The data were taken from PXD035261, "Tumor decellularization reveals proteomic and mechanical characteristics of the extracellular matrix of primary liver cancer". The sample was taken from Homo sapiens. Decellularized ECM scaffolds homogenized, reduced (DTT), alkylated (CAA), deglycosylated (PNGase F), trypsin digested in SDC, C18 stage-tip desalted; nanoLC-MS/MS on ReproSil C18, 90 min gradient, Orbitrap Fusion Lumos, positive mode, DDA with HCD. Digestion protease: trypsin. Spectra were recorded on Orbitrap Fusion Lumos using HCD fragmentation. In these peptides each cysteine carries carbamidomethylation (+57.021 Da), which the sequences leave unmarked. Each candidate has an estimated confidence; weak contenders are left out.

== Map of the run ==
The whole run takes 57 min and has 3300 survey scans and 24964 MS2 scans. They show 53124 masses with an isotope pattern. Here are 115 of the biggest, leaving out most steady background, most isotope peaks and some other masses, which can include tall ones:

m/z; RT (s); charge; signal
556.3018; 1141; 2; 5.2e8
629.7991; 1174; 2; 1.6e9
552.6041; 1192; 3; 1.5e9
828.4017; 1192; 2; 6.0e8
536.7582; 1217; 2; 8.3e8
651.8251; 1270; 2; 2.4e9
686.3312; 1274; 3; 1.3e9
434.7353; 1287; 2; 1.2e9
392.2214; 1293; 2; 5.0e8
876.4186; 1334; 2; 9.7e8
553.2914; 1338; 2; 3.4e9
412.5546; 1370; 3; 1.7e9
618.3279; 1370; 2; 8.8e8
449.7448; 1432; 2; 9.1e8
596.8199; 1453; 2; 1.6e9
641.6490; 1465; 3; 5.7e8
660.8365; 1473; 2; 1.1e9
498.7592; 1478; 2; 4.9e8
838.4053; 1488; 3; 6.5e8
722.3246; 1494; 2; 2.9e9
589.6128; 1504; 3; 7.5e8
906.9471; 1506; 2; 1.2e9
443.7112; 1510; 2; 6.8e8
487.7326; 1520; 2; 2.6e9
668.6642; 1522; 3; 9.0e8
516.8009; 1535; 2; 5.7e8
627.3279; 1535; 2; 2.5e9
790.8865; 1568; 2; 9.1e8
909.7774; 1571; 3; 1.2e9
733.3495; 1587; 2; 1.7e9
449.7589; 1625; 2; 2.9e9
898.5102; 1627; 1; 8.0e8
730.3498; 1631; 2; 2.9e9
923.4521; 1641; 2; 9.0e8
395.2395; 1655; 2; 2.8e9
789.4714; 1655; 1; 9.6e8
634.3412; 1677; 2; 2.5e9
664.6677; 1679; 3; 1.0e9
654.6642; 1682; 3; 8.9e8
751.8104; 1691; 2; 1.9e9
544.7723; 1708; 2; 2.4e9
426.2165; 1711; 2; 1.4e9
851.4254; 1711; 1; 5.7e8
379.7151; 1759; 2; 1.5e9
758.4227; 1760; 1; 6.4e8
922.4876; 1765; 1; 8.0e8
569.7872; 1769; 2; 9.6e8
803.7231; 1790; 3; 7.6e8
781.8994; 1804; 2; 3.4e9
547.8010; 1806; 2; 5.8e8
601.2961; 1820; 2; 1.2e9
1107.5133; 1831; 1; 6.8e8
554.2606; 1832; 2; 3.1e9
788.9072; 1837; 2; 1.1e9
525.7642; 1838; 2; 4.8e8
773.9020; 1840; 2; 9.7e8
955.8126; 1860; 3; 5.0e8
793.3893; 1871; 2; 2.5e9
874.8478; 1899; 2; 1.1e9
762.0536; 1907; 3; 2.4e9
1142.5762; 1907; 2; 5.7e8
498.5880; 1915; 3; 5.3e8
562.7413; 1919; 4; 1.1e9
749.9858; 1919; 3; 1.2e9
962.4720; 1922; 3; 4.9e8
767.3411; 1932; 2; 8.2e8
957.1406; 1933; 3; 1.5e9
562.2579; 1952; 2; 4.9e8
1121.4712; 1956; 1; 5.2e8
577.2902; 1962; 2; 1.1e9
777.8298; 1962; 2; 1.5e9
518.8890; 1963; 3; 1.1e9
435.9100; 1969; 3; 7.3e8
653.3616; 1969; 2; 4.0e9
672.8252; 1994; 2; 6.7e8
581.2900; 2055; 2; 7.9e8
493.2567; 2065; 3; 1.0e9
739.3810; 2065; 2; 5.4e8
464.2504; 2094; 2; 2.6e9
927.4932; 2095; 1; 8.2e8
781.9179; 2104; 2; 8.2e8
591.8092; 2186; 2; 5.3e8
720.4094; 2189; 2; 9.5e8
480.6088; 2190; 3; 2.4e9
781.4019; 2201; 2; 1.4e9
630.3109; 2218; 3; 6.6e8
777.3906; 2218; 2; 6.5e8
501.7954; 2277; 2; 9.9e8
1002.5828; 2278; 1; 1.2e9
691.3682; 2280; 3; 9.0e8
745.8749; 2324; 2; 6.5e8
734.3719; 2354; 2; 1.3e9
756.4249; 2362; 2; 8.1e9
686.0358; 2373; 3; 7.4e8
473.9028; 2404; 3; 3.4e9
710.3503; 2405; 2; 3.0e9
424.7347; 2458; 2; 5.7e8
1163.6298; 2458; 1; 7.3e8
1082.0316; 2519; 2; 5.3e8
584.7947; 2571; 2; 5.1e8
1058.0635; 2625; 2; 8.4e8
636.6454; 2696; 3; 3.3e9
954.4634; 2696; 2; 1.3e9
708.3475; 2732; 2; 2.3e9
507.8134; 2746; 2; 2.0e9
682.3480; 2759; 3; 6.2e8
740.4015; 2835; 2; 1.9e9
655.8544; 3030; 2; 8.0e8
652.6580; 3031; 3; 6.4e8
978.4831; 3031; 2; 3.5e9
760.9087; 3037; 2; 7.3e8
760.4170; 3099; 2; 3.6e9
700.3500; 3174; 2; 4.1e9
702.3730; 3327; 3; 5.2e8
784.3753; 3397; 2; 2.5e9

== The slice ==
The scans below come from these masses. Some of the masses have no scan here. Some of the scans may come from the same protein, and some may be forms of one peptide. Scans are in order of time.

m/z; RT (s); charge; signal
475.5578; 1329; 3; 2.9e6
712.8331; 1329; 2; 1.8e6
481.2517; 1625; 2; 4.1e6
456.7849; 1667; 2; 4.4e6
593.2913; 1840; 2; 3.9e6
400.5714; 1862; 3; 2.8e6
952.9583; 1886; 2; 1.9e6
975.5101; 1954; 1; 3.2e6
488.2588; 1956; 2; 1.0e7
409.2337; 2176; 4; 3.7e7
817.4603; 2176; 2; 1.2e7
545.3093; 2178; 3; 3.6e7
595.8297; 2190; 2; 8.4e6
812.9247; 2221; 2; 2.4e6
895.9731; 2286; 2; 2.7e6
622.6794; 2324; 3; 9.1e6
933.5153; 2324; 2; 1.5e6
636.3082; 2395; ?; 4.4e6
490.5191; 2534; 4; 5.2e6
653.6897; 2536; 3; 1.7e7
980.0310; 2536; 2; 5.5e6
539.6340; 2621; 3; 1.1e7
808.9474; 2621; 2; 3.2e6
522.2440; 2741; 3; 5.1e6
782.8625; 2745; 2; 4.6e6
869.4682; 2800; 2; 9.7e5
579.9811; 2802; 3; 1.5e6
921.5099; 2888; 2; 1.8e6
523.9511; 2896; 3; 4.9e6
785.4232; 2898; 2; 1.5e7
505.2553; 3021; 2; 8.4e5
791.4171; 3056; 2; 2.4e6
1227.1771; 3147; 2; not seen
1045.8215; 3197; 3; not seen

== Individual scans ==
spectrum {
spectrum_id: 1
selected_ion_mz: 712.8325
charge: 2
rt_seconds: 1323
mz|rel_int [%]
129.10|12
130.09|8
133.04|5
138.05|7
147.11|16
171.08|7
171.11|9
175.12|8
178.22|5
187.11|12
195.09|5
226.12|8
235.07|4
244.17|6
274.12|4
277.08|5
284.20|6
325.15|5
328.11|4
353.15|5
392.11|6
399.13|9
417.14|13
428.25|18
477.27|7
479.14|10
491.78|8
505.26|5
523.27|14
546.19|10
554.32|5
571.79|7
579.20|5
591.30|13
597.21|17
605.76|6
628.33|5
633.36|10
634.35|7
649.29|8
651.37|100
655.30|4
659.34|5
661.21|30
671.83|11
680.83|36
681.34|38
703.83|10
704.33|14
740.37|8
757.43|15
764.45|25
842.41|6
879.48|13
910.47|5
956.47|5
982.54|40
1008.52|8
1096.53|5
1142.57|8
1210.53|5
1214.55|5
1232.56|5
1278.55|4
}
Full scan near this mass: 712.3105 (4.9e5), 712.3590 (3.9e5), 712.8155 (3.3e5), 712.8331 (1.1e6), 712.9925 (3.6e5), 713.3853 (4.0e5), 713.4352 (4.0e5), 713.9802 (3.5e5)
Possible identities:
1. [-17.0265]-QASM[+15.9949]EDIPGRGHK 99%
Fragment matches:
129.10 y(1)-H2O
130.09 y(1)-NH3
147.11 y(1)
353.15 b(4)-CH4SO
392.11 int. M[+15.9949]ED
399.13 b(4)-H2O
417.14 b(4)
479.14 int. SM[+15.9949]ED
505.26 int. PGRGH
546.19 b(5)
554.32 y(5)
597.21 b(6)-CH4SO
634.35 y(6)-NH3
651.37 y(6)
661.21 b(6)
680.83 prec-CH4SO++
681.34 prec-CH4SO++ M+1
703.83 prec-H2O++
704.33 prec-H2O++ M+1
764.45 y(7)
879.48 y(8)
1008.52 y(9)
1214.55 b(12)-CH4SO
1278.55 b(12)

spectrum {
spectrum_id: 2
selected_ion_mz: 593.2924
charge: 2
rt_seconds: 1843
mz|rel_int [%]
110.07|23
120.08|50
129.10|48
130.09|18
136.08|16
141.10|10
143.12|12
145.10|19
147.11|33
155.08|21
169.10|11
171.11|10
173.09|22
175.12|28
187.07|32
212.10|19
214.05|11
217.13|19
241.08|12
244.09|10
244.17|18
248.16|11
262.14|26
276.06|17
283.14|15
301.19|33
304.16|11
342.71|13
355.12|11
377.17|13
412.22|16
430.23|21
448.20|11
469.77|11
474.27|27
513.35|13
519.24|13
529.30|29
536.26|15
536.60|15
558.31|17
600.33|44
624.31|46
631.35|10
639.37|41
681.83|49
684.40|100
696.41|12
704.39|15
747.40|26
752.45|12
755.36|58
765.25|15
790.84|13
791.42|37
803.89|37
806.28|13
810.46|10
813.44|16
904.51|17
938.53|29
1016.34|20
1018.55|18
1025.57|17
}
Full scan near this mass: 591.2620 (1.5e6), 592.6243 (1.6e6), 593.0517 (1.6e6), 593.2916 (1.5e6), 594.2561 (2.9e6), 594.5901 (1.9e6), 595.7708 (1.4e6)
Possible identities:
1. EGGEEPLGIER 99%
Fragment matches:
175.12 y(1)
187.07 b(2)
244.09 b(3)
304.16 y(2)
342.71 y(6)++
355.12 b(4)-H2O
474.27 y(4)
684.40 y(6)
813.44 y(7)

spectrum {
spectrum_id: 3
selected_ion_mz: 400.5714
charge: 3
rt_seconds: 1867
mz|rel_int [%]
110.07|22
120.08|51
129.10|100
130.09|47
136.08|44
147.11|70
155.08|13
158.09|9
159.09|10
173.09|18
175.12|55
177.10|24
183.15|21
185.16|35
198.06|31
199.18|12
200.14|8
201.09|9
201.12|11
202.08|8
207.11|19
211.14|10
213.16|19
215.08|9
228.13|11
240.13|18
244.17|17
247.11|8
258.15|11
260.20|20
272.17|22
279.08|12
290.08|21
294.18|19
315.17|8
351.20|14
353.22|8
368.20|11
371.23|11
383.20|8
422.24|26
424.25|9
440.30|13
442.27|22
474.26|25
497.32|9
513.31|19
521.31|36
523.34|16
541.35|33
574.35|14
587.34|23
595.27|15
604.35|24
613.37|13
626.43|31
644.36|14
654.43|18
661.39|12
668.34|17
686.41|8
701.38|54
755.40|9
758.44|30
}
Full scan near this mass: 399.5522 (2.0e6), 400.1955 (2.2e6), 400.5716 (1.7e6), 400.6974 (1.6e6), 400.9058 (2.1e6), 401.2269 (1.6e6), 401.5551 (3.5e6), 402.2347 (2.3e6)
Possible identities:
1. AEKLPSSNLLK 99%
Fragment matches:
129.10 y(1)-H2O
130.09 y(1)-NH3
147.11 y(1)
173.09 a(2)
201.09 b(2)
244.17 y(4)++
260.20 y(2)
315.17 int. SNL
353.22 int. EKL-H2O
371.23 int. EKL
424.25 b(4)-H2O
442.27 b(4)
521.31 b(5)-H2O
574.35 y(5)
644.36 y(6)-NH3
661.39 y(6)
758.44 y(7)

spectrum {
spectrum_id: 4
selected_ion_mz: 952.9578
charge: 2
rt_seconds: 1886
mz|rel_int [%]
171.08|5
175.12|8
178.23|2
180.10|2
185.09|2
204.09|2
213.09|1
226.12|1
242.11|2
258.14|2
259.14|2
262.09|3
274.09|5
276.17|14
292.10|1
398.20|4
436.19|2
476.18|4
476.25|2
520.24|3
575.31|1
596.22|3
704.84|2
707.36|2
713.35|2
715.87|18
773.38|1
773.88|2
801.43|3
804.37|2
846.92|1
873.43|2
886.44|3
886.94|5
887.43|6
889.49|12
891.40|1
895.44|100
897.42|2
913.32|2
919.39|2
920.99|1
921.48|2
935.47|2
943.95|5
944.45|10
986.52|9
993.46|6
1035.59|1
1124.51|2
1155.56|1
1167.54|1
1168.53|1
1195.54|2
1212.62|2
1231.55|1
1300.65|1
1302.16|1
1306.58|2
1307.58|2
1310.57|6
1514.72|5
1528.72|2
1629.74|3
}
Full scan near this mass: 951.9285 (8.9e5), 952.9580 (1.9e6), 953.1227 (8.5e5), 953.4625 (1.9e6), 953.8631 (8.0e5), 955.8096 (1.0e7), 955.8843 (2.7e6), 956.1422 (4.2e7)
Possible identities:
1. DPFDNSSRPSQVVAETR 99%
Fragment matches:
175.12 y(1)
185.09 a(2)
213.09 b(2)
259.14 y(2)-NH3
276.17 y(2)
476.25 y(4)
575.31 y(5)
707.36 y(13)-NH3++
715.87 y(13)++
773.38 y(14)++
773.88 y(14)++ M+1
846.92 y(15)++
886.44 y(16)-H2O++
886.94 y(16)-NH3++
887.43 y(16)-NH3++ M+1
895.44 y(16)++
919.39 b(8)
943.95 prec-H2O++
944.45 prec-NH3++
986.52 y(9)
1212.62 y(11)-NH3
1528.72 y(14)-NH3
1629.74 b(15)

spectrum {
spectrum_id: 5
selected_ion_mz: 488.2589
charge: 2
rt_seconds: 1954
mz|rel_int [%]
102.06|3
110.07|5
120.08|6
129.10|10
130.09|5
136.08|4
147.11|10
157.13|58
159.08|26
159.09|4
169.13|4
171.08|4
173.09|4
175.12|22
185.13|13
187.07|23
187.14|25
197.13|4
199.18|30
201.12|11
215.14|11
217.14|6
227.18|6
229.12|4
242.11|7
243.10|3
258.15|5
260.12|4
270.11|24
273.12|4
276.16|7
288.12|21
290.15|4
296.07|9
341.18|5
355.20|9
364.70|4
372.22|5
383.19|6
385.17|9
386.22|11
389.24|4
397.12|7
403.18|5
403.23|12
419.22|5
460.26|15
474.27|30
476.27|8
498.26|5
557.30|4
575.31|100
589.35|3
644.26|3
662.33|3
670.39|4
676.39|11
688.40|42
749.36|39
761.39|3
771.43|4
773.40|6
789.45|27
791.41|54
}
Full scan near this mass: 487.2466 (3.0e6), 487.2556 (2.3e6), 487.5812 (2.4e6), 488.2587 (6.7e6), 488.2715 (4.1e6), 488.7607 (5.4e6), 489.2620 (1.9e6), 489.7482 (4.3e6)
Possible identities:
1. DATLTALDR 99%
Fragment matches:
157.13 int. AL-CO
159.08 a(2)
173.09 int. AT
175.12 y(1)
185.13 int. AL
187.07 b(2)
187.14 int. TL-CO
197.13 int. TL-H2O
201.12 int. LD-CO
215.14 int. TL
229.12 int. LD
260.12 a(3)
270.11 b(3)-H2O
273.12 y(2)-NH3
288.12 b(3)
290.15 y(2)
383.19 b(4)-H2O
386.22 y(7)-H2O++
403.23 y(3)
474.27 y(4)
557.30 y(5)-H2O
575.31 y(5)
670.39 y(6)-H2O
688.40 y(6)
771.43 y(7)-H2O
789.45 y(7)

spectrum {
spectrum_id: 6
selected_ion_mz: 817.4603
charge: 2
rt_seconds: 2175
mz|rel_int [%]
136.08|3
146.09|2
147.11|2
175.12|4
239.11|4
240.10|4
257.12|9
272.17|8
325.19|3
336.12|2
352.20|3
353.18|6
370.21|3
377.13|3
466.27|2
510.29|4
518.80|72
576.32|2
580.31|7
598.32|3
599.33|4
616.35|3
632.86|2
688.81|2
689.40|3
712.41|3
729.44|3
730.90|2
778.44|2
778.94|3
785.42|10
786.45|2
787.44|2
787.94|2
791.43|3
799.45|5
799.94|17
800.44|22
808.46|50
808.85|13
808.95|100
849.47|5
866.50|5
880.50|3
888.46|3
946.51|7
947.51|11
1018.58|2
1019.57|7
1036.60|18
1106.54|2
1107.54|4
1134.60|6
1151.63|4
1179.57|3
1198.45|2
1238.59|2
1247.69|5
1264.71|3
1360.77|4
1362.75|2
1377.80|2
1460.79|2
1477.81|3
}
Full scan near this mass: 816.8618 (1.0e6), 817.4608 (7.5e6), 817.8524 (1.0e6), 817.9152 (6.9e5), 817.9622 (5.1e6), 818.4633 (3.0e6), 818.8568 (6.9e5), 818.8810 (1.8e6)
Possible identities:
1. QQILDGLHLTSRPR 99%
Fragment matches:
175.12 y(1)
239.11 b(2)-H2O
240.10 b(2)-NH3
257.12 b(2)
272.17 y(2)
352.20 b(3)-H2O
353.18 b(3)-NH3
370.21 b(3)
466.27 b(4)-NH3
510.29 y(9)-NH3++
518.80 y(9)++
576.32 y(10)++
580.31 b(5)-H2O
598.32 b(5)
599.33 y(5)-NH3
616.35 y(5)
632.86 y(11)++
689.40 y(12)++
712.41 y(6)-NH3
729.44 y(6)
808.46 prec-H2O++
808.95 prec-NH3++
849.47 y(7)-NH3
866.50 y(7)
888.46 b(8)-NH3
1019.57 y(9)-NH3
1036.60 y(9)
1134.60 y(10)-NH3
1151.63 y(10)
1247.69 y(11)-NH3
1264.71 y(11)
1360.77 y(12)-NH3
1362.75 b(12)
1377.80 y(12)

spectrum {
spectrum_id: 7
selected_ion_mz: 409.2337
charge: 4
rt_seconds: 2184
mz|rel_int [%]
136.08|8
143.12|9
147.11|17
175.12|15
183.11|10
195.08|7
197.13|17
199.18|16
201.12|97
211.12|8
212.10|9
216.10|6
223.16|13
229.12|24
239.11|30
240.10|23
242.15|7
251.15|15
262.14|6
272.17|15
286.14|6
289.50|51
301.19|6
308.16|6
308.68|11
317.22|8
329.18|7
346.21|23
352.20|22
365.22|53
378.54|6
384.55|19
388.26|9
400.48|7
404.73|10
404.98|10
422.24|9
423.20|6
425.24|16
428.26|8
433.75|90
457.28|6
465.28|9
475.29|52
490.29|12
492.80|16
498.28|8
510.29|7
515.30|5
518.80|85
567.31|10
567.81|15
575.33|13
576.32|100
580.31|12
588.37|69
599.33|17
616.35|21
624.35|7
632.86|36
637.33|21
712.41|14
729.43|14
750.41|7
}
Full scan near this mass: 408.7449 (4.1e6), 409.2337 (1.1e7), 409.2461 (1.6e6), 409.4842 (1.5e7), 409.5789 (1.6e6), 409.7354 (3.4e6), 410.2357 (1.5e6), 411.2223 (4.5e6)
The same neutral mass as scan 6, at another charge and at about the same time. Recurring here: that scan's y(1), y(2), y(5), y(6), y(9)++, y(10)++ and y(11)++.
Possible identities:
1. QQILDGLHLTSRPR 99%
Fragment matches:
175.12 y(1)
201.12 int. LD-CO
223.16 int. LH-CO
229.12 int. LD
239.11 b(2)-H2O
240.10 b(2)-NH3
242.15 int. QI
251.15 int. LH
272.17 y(2)
286.14 int. LDG
289.50 y(7)+++
308.68 y(5)++
346.21 y(9)+++
352.20 b(3)-H2O
365.22 y(6)++
384.55 y(10)+++
404.73 prec-H2O++++
404.98 prec-H2O++++ M+1
422.24 y(11)+++
423.20 int. DGLH
425.24 y(7)-NH3++
433.75 y(7)++
465.28 b(4)-H2O
490.29 y(8)++
498.28 y(4)-NH3
510.29 y(9)-NH3++
515.30 y(4)
518.80 y(9)++
567.31 y(10)-H2O++
567.81 y(10)-NH3++
576.32 y(10)++
580.31 b(5)-H2O
599.33 y(5)-NH3
616.35 y(5)
624.35 y(11)-NH3++
632.86 y(11)++
637.33 b(6)-H2O
712.41 y(6)-NH3
729.43 y(6)
750.41 b(7)-H2O

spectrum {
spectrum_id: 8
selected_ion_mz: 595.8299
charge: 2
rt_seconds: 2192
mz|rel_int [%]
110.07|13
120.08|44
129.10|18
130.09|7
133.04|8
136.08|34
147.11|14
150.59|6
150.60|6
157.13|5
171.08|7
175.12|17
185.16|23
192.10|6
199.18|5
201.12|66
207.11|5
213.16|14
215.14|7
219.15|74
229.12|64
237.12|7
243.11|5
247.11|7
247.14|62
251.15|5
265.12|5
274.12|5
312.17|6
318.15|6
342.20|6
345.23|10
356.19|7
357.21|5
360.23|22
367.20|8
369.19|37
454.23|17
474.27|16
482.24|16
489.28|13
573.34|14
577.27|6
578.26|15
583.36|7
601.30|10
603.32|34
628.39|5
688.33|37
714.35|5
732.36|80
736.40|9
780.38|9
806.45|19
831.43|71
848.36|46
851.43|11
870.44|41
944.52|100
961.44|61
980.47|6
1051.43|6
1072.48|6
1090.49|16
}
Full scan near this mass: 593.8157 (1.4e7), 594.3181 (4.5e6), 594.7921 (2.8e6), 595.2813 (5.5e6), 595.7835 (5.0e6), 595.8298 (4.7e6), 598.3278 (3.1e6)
Possible identities:
1. FVLVENGGVTR 99%
Fragment matches:
120.08 imm(F)
175.12 y(1)
219.15 a(2)
247.14 b(2)
342.20 int. LVE
360.23 b(3)
489.28 y(5)
603.32 y(6)
714.35 y(7)-H2O
732.36 y(7)
831.43 y(8)
944.52 y(9)

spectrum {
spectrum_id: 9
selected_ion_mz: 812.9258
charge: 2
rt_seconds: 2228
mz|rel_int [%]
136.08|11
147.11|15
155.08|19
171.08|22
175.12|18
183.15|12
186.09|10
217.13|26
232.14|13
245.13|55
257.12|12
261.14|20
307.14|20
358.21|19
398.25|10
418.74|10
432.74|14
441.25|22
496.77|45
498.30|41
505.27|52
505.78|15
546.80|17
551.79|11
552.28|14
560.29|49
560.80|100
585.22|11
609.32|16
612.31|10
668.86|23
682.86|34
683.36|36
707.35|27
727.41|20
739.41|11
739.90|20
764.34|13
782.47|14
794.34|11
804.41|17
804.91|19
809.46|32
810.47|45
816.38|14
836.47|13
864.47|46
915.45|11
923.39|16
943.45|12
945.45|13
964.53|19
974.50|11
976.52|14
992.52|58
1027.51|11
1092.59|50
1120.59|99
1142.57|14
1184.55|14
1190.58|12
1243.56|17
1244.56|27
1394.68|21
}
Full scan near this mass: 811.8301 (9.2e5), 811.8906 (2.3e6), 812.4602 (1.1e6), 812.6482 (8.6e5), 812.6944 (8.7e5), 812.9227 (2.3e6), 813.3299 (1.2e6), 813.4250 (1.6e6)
Possible identities:
1. RLLDTAGHQQPFLE 99%
Fragment matches:
261.14 y(2)
358.21 int. PFL
432.74 b(8)++
496.77 b(9)++
498.30 b(4)
505.27 y(4)
551.79 b(10)-H2O++
552.28 b(10)-NH3++
560.80 b(10)++
609.32 b(11)++
682.86 b(12)++
683.36 b(12)++ M+1
727.41 b(7)
804.41 prec-NH3++
804.91 prec-NH3++ M+1
836.47 a(8)
864.47 b(8)
964.53 a(9)
992.52 b(9)
1092.59 a(10)
1120.59 b(10)

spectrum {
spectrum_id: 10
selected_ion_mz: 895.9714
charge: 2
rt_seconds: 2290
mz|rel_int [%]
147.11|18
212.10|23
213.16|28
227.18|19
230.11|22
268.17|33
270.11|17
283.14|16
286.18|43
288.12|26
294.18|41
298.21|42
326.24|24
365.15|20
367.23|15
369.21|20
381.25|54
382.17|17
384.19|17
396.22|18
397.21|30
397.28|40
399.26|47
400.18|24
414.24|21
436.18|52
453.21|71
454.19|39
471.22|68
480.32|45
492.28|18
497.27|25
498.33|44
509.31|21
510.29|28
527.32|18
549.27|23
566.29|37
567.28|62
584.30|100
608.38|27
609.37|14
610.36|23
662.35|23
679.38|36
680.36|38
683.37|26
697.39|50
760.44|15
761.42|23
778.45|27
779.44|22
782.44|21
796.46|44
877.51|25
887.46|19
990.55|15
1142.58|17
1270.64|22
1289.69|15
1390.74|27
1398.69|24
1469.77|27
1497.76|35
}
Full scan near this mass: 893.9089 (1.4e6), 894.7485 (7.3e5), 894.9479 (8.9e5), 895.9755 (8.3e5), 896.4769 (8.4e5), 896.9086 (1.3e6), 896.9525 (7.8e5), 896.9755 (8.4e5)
Compared with scan 5, the neutral mass is about 815.43 Da heavier. Shared peaks include scan 5's b(3). Moved by the same mass: that scan's y(1) to 990.55 (y(8) here), y(4) to 1289.69 (y(11) here), y(5) to 1390.74 (y(12) here).
Possible identities:
1. DATLTALDRGQQQVFK 90%
Fragment matches:
147.11 y(1)
270.11 b(3)-H2O
288.12 b(3)
294.18 y(2)
887.46 prec-NH3++
990.55 y(8)
1142.58 b(11)
1270.64 b(12)
1289.69 y(11)
1390.74 y(12)
1398.69 b(13)
1469.77 a(14)
1497.76 b(14)

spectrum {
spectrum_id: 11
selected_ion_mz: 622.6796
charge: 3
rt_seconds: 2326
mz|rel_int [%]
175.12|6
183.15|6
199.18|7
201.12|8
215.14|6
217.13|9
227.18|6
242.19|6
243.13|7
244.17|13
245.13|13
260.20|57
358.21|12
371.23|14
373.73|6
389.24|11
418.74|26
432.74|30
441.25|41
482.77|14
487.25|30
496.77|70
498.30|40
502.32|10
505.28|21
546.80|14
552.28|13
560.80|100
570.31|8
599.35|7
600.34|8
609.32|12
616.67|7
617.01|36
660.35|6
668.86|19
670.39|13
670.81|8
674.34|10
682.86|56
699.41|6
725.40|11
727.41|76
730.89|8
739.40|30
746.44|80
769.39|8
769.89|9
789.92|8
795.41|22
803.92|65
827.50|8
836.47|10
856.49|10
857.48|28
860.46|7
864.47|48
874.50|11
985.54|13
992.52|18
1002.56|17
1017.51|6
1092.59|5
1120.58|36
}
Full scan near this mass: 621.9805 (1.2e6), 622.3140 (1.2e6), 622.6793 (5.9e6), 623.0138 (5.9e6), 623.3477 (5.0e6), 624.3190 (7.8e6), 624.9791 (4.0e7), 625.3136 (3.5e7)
Against scan 9, this peptide measures about 241.18 Da heavier. The peaks in common include that scan's b(8), b(8)++, b(9), b(9)++, b(10), b(10)++, b(11)++ and b(12)++. Shifted by that mass: scan 9's y(2) to 502.32 (y(4) here), y(4) to 746.44 (y(6) here).
Possible identities:
1. RLLDTAGHQQPFLELK 99%
Fragment matches:
199.18 int. LL-CO
215.14 int. LE-CO
217.13 int. PF-CO
227.18 int. LL
242.19 y(2)-H2O
243.13 int. LE
245.13 int. PF
260.20 y(2)
358.21 int. PFL
371.23 y(3)-H2O
373.73 y(6)++
389.24 y(3)
432.74 b(8)++
487.25 int. PFLE
496.77 b(9)++
498.30 b(4)
502.32 y(4)
552.28 b(10)-NH3++
560.80 b(10)++
570.31 y(9)++
599.35 b(5)
600.34 int. PFLEL
609.32 b(11)++
616.67 prec-H2O+++
617.01 prec-NH3+++
670.39 b(6)
674.34 b(12)-NH3++
682.86 b(12)++
699.41 a(7)
727.41 b(7)
730.89 b(13)-NH3++
739.40 b(13)++
746.44 y(6)
789.92 y(14)-H2O++
795.41 b(14)-NH3++
803.92 b(14)++
836.47 a(8)
856.49 y(7)-H2O
857.48 y(7)-NH3
860.46 b(15)++
864.47 b(8)
874.50 y(7)
985.54 y(8)-NH3
992.52 b(9)
1002.56 y(8)
1092.59 a(10)
1120.58 b(10)

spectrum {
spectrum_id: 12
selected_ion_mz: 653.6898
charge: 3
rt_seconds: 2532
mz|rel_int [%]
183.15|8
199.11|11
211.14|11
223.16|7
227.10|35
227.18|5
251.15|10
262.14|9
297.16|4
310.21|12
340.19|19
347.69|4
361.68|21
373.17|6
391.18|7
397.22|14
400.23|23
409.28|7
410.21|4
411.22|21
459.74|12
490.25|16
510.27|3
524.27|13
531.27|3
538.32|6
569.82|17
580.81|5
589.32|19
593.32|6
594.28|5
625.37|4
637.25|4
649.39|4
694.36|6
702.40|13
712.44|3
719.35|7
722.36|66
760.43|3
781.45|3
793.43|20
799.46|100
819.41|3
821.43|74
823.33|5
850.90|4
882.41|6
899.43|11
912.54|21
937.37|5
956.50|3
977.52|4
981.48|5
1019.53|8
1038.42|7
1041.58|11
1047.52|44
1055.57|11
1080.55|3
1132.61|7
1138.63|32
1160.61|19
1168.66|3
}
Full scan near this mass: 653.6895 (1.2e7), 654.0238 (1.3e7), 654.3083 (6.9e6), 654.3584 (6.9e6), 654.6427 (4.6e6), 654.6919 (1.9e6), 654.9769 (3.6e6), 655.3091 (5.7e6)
Possible identities:
1. GHRIEEVPELPLVVEDK 99%
Fragment matches:
183.15 int. LP-CO
199.11 int. PE-CO
211.14 int. LP
227.10 int. PE
262.14 y(2)
297.16 b(5)++
310.21 int. PLV
340.19 int. PEL
361.68 b(6)++
373.17 y(3)-H2O
391.18 y(3)
400.23 y(7)++
409.28 int. PLVV
411.22 b(7)++
459.74 b(8)++
490.25 y(4)
524.27 b(9)++
538.32 int. PLVVE
569.82 y(10)++
580.81 b(10)++
589.32 y(5)
593.32 b(5)
649.39 int. PELPLV
694.36 a(6)
702.40 y(6)
722.36 b(6)
781.45 y(7)-H2O
793.43 a(7)
799.46 y(7)
821.43 b(7)
912.54 y(8)
1019.53 a(9)
1041.58 y(9)
1047.52 b(9)
1132.61 a(10)
1138.63 y(10)
1160.61 b(10)

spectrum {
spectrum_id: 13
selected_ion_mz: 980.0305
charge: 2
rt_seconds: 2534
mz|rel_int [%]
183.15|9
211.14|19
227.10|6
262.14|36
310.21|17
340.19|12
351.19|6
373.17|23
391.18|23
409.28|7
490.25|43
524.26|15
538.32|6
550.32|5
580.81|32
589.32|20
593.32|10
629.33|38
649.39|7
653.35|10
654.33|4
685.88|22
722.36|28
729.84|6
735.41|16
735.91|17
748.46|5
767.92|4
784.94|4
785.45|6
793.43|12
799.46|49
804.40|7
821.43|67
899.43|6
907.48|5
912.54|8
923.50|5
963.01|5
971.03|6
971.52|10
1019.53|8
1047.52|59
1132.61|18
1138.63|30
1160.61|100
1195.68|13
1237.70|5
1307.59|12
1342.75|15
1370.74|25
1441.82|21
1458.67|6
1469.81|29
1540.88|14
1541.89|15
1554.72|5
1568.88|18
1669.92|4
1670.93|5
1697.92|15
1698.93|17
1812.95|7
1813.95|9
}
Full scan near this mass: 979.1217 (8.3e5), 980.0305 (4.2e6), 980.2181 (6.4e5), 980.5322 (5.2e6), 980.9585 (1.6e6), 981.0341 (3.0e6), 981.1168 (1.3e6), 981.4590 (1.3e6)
The same neutral mass as scan 12, at another charge and at about the same time. Shared peaks include that scan's b(10)++, y(2), y(3), y(4), y(5), y(7), y(8) and y(10).
Possible identities:
1. GHRIEEVPELPLVVEDK 99%
Fragment matches:
183.15 int. LP-CO
211.14 int. LP
227.10 int. PE
262.14 y(2)
310.21 int. PLV
340.19 int. PEL
351.19 b(3)
373.17 y(3)-H2O
391.18 y(3)
409.28 int. PLVV
490.25 y(4)
524.26 b(9)++
538.32 int. PLVVE
550.32 int. PELPL
580.81 b(10)++
589.32 y(5)
593.32 b(5)
629.33 b(11)++
649.39 int. PELPLV
653.35 int. PLVVED
685.88 b(12)++
722.36 b(6)
735.41 b(13)++
735.91 b(13)++ M+1
784.94 b(14)++
785.45 b(14)++ M+1
793.43 a(7)
799.46 y(7)
804.40 b(7)-NH3
821.43 b(7)
912.54 y(8)
971.03 prec-H2O++
971.52 prec-NH3++
1019.53 a(9)
1047.52 b(9)
1132.61 a(10)
1138.63 y(10)
1160.61 b(10)
1237.70 y(11)
1342.75 a(12)
1370.74 b(12)
1441.82 a(13)
1469.81 b(13)
1540.88 a(14)
1541.89 a(14) M+1
1568.88 b(14)
1669.92 a(15)
1670.93 a(15) M+1
1697.92 b(15)
1698.93 b(15) M+1
1812.95 b(16)
1813.95 b(16) M+1

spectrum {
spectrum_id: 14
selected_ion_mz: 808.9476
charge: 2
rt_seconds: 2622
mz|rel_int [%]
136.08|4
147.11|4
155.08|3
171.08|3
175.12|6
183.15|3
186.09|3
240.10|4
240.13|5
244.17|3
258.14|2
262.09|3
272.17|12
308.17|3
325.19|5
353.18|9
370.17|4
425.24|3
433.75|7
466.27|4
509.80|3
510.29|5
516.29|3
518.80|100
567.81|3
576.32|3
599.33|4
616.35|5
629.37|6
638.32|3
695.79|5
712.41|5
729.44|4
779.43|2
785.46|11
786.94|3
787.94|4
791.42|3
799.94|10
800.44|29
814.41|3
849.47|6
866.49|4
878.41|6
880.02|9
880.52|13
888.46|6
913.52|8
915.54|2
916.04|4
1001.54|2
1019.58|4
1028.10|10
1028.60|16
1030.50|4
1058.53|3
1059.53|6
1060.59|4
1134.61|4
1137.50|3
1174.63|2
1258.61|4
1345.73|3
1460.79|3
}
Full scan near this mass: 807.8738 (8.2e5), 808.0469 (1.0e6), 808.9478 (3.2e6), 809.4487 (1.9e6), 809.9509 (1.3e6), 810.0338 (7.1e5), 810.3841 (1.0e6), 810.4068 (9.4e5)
Compared with scan 7, this peptide measures about 17.03 Da lighter. The peaks in common include scan 7's y(1), y(2), y(5), y(6), y(7)++, y(9)++ and y(10)++.
Possible identities:
1. [-17.0265]-QQILDGLHLTSRPR 99%
Fragment matches:
175.12 y(1)
240.10 b(2)
272.17 y(2)
308.17 int. GLH
325.19 a(3)
353.18 b(3)
425.24 y(7)-NH3++
433.75 y(7)++
466.27 b(4)
509.80 y(9)-H2O++
510.29 y(9)-NH3++
518.80 y(9)++
567.81 y(10)-NH3++
576.32 y(10)++
599.33 y(5)-NH3
616.35 y(5)
638.32 b(6)
712.41 y(6)-NH3
729.44 y(6)
799.94 prec-H2O++
800.44 prec-NH3++
849.47 y(7)-NH3
866.49 y(7)
888.46 b(8)
1001.54 b(9)
1019.58 y(9)-NH3
1134.61 y(10)-NH3
1345.73 b(12)

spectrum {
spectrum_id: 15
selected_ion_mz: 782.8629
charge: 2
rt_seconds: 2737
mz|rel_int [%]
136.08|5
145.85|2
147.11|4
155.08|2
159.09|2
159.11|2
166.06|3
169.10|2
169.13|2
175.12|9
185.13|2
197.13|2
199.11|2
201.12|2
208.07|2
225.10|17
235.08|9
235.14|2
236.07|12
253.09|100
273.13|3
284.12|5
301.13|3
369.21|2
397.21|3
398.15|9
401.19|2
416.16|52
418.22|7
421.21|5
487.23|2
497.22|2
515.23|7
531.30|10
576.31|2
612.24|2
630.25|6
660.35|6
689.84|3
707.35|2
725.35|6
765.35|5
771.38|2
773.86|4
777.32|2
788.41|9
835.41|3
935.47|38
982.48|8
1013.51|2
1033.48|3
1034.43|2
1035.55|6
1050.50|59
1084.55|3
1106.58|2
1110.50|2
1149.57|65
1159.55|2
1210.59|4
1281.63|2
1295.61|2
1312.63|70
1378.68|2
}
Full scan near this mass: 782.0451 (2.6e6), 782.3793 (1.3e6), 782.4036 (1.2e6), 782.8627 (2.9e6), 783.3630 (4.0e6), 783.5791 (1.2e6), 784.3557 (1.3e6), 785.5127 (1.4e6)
Possible identities:
1. DHYVDFQELGWR 99%
Fragment matches:
136.08 imm(Y)
159.09 imm(W)
175.12 y(1)
225.10 a(2)
235.08 b(2)-H2O
253.09 b(2)
273.13 int. HY-CO
301.13 int. HY
398.15 b(3)-H2O
401.19 y(3)-NH3
416.16 b(3)
418.22 y(3)
487.23 a(4)
497.22 b(4)-H2O
515.23 b(4)
531.30 y(4)
612.24 b(5)-H2O
630.25 b(5)
660.35 y(5)
725.35 y(11)++
771.38 y(6)-NH3
773.86 prec-H2O++
777.32 b(6)
788.41 y(6)
935.47 y(7)
1033.48 y(8)-NH3
1034.43 b(8)
1050.50 y(8)
1149.57 y(9)
1295.61 y(10)-NH3
1312.63 y(10)

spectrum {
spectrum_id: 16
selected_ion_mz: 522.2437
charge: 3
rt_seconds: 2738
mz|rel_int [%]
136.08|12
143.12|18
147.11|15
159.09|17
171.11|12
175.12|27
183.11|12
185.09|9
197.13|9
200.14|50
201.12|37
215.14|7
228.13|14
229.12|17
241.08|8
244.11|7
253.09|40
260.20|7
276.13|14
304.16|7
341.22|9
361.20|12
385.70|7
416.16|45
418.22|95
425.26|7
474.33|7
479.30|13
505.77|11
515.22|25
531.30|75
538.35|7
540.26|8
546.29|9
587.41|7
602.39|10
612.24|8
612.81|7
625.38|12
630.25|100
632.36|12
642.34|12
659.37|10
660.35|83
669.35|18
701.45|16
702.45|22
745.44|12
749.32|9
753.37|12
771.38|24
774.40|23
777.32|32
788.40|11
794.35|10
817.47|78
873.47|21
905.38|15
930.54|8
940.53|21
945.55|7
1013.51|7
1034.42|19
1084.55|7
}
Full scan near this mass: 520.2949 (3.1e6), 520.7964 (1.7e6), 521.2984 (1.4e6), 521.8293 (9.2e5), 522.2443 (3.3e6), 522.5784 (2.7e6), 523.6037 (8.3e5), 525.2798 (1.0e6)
Same neutral mass as scan 15, at another charge and at about the same time. Recurring here: scan 15's b(5), b(6), b(8), y(1), y(3), y(4), y(5) and y(6).
Possible identities:
1. DHYVDFQELGWR 99%
Fragment matches:
136.08 imm(Y)
143.12 int. LG-CO
159.09 imm(W)
171.11 int. LG
175.12 y(1)
244.11 int. GW
253.09 b(2)
276.13 int. FQ
361.20 y(2)
385.70 y(6)-H2O++
416.16 b(3)
418.22 y(3)
515.22 b(4)
531.30 y(4)
612.24 b(5)-H2O
630.25 b(5)
642.34 y(5)-H2O
660.35 y(5)
749.32 a(6)
771.38 y(6)-NH3
777.32 b(6)
788.40 y(6)
905.38 b(7)
1034.42 b(8)

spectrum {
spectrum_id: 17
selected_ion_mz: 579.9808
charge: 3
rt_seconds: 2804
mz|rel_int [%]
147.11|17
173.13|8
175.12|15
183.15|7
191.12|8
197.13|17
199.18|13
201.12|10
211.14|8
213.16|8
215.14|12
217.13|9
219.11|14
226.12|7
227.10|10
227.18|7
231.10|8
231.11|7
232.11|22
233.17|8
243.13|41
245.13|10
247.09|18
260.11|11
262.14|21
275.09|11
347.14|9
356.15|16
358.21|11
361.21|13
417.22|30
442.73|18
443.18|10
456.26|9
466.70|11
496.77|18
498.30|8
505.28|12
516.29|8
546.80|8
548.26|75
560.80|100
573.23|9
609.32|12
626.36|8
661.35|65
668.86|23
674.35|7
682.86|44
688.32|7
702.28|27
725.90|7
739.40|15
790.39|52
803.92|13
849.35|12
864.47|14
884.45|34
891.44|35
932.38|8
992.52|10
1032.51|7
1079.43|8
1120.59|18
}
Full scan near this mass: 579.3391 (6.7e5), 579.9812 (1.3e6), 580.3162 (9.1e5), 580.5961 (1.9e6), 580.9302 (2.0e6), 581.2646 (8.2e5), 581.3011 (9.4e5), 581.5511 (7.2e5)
Relative to scan 9, this peptide measures about 113.08 Da heavier. The peaks in common include that scan's b(4), b(8), b(9), b(9)++, b(10), b(10)++, b(11)++ and b(12)++.
Possible identities:
1. RLLDTAGHQQPFLEL 99%
Fragment matches:
243.13 y(2)-H2O
358.21 int. PFL
496.77 b(9)++
498.30 b(4)
560.80 b(10)++
609.32 b(11)++
674.35 b(12)-NH3++
682.86 b(12)++
739.40 b(13)++
803.92 b(14)++
864.47 b(8)
992.52 b(9)
1120.59 b(10)

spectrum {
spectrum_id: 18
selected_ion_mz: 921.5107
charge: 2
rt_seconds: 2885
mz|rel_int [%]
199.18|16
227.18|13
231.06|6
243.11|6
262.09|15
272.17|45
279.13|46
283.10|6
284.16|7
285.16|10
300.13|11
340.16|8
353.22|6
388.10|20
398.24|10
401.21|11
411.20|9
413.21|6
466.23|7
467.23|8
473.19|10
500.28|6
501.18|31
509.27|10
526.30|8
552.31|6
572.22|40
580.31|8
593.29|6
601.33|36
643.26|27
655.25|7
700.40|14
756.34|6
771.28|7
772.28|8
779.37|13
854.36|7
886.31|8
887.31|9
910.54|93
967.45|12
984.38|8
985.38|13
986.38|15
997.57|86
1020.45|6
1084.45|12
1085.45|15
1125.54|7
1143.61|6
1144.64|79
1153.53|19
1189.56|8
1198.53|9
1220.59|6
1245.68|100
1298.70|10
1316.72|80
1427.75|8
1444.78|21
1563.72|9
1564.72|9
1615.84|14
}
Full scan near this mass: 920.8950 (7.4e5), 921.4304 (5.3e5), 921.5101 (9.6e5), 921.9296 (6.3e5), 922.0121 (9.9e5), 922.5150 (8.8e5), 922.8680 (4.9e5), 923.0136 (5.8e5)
Possible identities:
1. LLGNQATFSPIVTVEPR 99%
Fragment matches:
199.18 a(2)
227.18 b(2)
243.11 int. NQ
272.17 y(2)
285.16 int. LGN
300.13 int. GNQ
398.24 b(4)
401.21 y(3)
413.21 int. LGNQ
500.28 y(4)
509.27 b(5)-NH3
526.30 b(5)
580.31 b(6)-NH3
601.33 y(5)
700.40 y(6)
910.54 y(8)
997.57 y(9)
1144.64 y(10)
1245.68 y(11)
1298.70 y(12)-H2O
1316.72 y(12)
1427.75 y(13)-NH3
1444.78 y(13)
1615.84 y(15)

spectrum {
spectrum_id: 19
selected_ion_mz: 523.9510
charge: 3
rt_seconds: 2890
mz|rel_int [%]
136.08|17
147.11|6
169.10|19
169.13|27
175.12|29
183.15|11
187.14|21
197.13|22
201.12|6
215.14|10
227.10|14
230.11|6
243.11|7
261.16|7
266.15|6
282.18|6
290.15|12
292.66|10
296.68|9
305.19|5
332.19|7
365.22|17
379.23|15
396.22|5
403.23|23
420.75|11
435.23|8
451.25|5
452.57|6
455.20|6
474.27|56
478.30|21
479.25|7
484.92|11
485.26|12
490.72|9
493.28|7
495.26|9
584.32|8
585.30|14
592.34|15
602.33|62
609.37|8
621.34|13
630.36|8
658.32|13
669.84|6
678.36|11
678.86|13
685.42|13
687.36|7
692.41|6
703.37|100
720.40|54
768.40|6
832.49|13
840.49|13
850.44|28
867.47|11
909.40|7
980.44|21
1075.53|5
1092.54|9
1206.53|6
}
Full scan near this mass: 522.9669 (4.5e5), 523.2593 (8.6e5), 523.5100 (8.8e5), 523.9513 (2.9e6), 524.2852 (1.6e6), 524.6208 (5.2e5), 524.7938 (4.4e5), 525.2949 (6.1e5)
Possible identities:
1. VPPAINQFTQALDR 98%
Fragment matches:
169.10 int. PA
169.13 a(2)
175.12 y(1)
197.13 b(2)
230.11 int. TQ
243.11 int. NQ
266.15 int. PPA
282.18 int. PAI
290.15 y(2)
292.66 y(5)-H2O++
365.22 b(4)
379.23 int. PPAI
396.22 int. PAIN
403.23 y(3)
474.27 y(4)
478.30 b(5)
493.28 int. PPAIN
584.32 y(5)-H2O
585.30 y(5)-NH3
592.34 b(6)
602.33 y(5)
621.34 int. PPAINQ
678.36 y(12)-H2O++
678.86 y(12)-H2O++ M+1
687.36 y(12)++
692.41 a(7)
703.37 y(6)
720.40 b(7)
850.44 y(7)
867.47 b(8)
1092.54 y(9)

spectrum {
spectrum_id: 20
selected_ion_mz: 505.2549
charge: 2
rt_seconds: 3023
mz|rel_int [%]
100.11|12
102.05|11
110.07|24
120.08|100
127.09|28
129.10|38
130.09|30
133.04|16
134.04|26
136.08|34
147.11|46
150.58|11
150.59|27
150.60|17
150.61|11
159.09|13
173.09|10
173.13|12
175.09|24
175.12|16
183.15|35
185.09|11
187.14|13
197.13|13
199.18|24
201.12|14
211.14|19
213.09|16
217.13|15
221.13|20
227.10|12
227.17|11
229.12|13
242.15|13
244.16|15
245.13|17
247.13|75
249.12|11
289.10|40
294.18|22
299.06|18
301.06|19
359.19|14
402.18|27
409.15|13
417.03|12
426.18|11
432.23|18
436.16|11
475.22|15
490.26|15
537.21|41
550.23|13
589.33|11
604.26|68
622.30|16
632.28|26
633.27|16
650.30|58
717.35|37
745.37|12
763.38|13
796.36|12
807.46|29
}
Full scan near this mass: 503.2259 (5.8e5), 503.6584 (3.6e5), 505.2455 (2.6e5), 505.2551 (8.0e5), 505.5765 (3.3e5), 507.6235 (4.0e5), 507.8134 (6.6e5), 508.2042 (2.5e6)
Possible identities:
1. TFCQLILD 99%
Fragment matches:
120.08 imm(F)
133.04 imm(C(cam))
134.04 y(1)
221.13 a(2)
229.12 y(2)-H2O
247.13 y(2)
249.12 b(2)
402.18 int. CQL
409.15 b(3)
436.16 int. FCQ
537.21 b(4)
622.30 a(5)
632.28 b(5)-H2O
633.27 b(5)-NH3
650.30 b(5)
745.37 b(6)-H2O
763.38 b(6)

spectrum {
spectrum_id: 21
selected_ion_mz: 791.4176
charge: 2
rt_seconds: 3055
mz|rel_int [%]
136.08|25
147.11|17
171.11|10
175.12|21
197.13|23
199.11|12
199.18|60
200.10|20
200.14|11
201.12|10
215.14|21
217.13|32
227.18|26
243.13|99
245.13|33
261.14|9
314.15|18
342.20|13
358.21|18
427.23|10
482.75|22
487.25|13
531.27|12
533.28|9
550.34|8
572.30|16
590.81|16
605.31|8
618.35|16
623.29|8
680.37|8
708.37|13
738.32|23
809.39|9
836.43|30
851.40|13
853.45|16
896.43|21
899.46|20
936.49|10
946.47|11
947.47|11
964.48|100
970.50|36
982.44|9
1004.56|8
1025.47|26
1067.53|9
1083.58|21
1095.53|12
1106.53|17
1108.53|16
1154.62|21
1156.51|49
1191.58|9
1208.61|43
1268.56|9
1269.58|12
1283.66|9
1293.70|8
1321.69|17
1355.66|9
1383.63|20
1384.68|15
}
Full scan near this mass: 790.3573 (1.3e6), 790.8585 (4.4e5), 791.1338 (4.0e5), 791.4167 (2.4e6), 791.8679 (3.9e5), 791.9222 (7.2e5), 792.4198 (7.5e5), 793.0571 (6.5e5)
Relative to scan 17, this peptide measures about 156.10 Da lighter. Moved by the same mass, divided by the ion's charge: scan 17's b(4) to 342.20 (b(3) here), b(8) to 708.37 (b(7) here), b(9) to 836.43 (b(8) here), b(10) to 964.48 (b(9) here), b(10)++ to 482.75 (b(9)++ here).
Possible identities:
1. LLDTAGHQQPFLEL 99%
Fragment matches:
199.18 a(2)
227.18 b(2)
243.13 y(2)-H2O
261.14 y(2)
342.20 b(3)
358.21 int. PFL
482.75 b(9)++
487.25 int. PFLE
531.27 b(10)++
618.35 y(5)
680.37 a(7)
708.37 b(7)
836.43 b(8)
936.49 a(9)
946.47 b(9)-H2O
947.47 b(9)-H2O M+1
964.48 b(9)
1191.58 b(11)-NH3
1208.61 b(11)
1293.70 a(12)
1321.69 b(12)
1355.66 y(12)

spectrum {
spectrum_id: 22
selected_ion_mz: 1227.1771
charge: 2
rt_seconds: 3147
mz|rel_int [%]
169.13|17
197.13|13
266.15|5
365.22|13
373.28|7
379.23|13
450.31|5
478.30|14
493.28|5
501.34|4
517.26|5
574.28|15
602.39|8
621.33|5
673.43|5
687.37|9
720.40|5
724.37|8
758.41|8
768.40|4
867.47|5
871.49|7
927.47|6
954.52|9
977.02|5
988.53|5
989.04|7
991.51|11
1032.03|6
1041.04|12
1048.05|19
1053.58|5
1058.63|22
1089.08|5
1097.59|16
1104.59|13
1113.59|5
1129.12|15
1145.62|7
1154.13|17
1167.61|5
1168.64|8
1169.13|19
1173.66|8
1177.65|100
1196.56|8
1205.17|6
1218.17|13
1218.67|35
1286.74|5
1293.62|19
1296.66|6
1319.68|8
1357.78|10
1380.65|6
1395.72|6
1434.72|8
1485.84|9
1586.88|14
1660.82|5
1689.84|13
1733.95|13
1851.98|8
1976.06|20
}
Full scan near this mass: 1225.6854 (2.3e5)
Relative to scan 19, the neutral mass is about 883.51 Da heavier. The peaks in common include scan 19's b(2), b(4), b(5), b(7) and b(8). Moved by the same mass: that scan's y(1) to 1058.63 (y(9) here), y(2) to 1173.66 (y(10) here), y(3) to 1286.74 (y(11) here), y(4) to 1357.78 (y(12) here), y(5) to 1485.84 (y(13) here).
Possible identities:
1. VPPAINQFTQALDRQTATQLLK 99%
Fragment matches:
169.13 a(2)
197.13 b(2)
266.15 int. PPA
365.22 b(4)
373.28 y(3)
379.23 int. PPAI
450.31 a(5)
478.30 b(5)
493.28 int. PPAIN
501.34 y(4)
602.39 y(5)
621.33 int. PPAINQ
673.43 y(6)
720.40 b(7)
867.47 b(8)
977.02 b(18)++
988.53 y(17)++
989.04 y(17)++ M+1
1032.03 b(19)-H2O++
1041.04 b(19)++
1058.63 y(9)
1089.08 b(20)-NH3++
1097.59 b(20)++
1129.12 y(20)++
1145.62 b(21)-NH3++
1154.13 b(21)++
1167.61 b(11)
1168.64 y(21)-H2O++
1169.13 y(21)-NH3++
1173.66 y(10)
1177.65 y(21)++
1218.17 prec-H2O++
1218.67 prec-NH3++
1286.74 y(11)
1357.78 y(12)
1395.72 b(13)
1485.84 y(13)
1586.88 y(14)
1733.95 y(15)
1851.98 b(17)
1976.06 y(17)

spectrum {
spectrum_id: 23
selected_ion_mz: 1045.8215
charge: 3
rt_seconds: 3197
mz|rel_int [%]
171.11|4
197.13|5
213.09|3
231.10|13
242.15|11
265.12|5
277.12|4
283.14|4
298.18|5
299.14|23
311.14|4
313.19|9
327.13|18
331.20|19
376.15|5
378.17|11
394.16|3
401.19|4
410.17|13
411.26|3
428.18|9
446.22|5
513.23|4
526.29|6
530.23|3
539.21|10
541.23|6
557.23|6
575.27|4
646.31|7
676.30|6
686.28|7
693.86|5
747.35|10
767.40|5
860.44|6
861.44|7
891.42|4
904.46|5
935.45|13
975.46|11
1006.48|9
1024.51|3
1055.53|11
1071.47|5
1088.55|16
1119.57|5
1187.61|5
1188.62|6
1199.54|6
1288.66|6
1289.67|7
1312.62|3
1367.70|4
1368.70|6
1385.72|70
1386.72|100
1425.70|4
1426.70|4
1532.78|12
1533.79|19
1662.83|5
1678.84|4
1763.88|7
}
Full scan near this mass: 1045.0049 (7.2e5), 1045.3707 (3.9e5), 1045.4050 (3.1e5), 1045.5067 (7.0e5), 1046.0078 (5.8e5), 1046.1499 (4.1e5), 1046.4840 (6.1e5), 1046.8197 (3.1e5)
Possible identities:
1. SRYGESYLDQILNGM[+15.9949]DEELGSLEELEK with an M+2 precursor 30%
2. SRYGESYLDQILN[+0.9840]GM[+15.9949]DEELGSLEELEK with an M+1 precursor 30%
Fragment matches, taking the likeliest candidate:
904.46 y(8)
1071.47 b(9)
1199.54 b(10)
1312.62 b(11)
1425.70 b(12)
1426.70 b(12) M+1

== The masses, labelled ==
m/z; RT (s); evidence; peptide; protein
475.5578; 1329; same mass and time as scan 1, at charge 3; [-17.0265]-QASM[+15.9949]EDIPGRGHK; LXN
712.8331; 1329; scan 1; [-17.0265]-QASM[+15.9949]EDIPGRGHK; LXN
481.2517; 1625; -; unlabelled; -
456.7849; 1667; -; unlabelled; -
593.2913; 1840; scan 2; EGGEEPLGIER; PALM3
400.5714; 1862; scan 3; AEKLPSSNLLK; STBD1
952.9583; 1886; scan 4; DPFDNSSRPSQVVAETR; EEF2
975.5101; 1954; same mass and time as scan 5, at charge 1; DATLTALDR; HADHA
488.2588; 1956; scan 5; DATLTALDR; HADHA
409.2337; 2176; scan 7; QQILDGLHLTSRPR; INHBE
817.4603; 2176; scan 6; QQILDGLHLTSRPR; INHBE
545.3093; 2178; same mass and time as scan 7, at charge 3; QQILDGLHLTSRPR; INHBE
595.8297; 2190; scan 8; FVLVENGGVTR; STBD1
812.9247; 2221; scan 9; RLLDTAGHQQPFLE; INHBE
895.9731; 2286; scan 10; DATLTALDRGQQQVFK; HADHA
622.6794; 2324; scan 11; RLLDTAGHQQPFLELK; INHBE
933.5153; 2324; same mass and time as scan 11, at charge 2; RLLDTAGHQQPFLELK; INHBE
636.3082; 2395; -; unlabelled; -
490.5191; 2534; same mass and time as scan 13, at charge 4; GHRIEEVPELPLVVEDK; RPL4
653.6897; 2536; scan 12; GHRIEEVPELPLVVEDK; RPL4
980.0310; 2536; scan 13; GHRIEEVPELPLVVEDK; RPL4
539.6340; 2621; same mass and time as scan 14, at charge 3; [-17.0265]-QQILDGLHLTSRPR; INHBE
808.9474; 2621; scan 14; [-17.0265]-QQILDGLHLTSRPR; INHBE
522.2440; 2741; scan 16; DHYVDFQELGWR; INHBE
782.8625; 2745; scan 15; DHYVDFQELGWR; INHBE
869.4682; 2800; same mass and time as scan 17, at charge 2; RLLDTAGHQQPFLEL; INHBE
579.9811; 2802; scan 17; RLLDTAGHQQPFLEL; INHBE
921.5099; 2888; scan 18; LLGNQATFSPIVTVEPR; ANK1
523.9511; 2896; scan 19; VPPAINQFTQALDR; RPL7A
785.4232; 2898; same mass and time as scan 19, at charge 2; VPPAINQFTQALDR; RPL7A
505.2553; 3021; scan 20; TFCQLILD; EEF2
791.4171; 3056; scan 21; LLDTAGHQQPFLEL; INHBE
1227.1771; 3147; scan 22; VPPAINQFTQALDRQTATQLLK; RPL7A
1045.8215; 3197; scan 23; SRYGESYLDQILNGM[+15.9949]DEELGSLEELEK with an M+2 precursor (only a guess); ANK1, if the peptide is right

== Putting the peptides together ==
- Scans 3 and 8: 2 peptides of Starch-binding domain-containing protein 1 (STBD1, O95210). These scans cover residues 170-180 and 323-333 of its 358 residues.
- Scans 4 and 20: 2 peptides of Elongation factor 2 (EEF2, P13639). These scans cover residues 288-295 and 823-839 of its 858 residues.
- Scans 5 and 10: 2 peptides of Trifunctional enzyme subunit alpha, mitochondrial (HADHA, P40939). These scans cover residues 391-406 of its 763 residues.
- Scans 6, 7, 9, 11, 14, 15, 16, 17 and 21: 6 peptides of Inhibin beta E chain (INHBE, P58166). These scans cover residues 49-62, 207-222 and 251-262 of its 350 residues.
- Scans 19 and 22: 2 peptides of Large ribosomal subunit protein eL8 (RPL7A, P62424). These scans cover residues 76-97 of its 266 residues.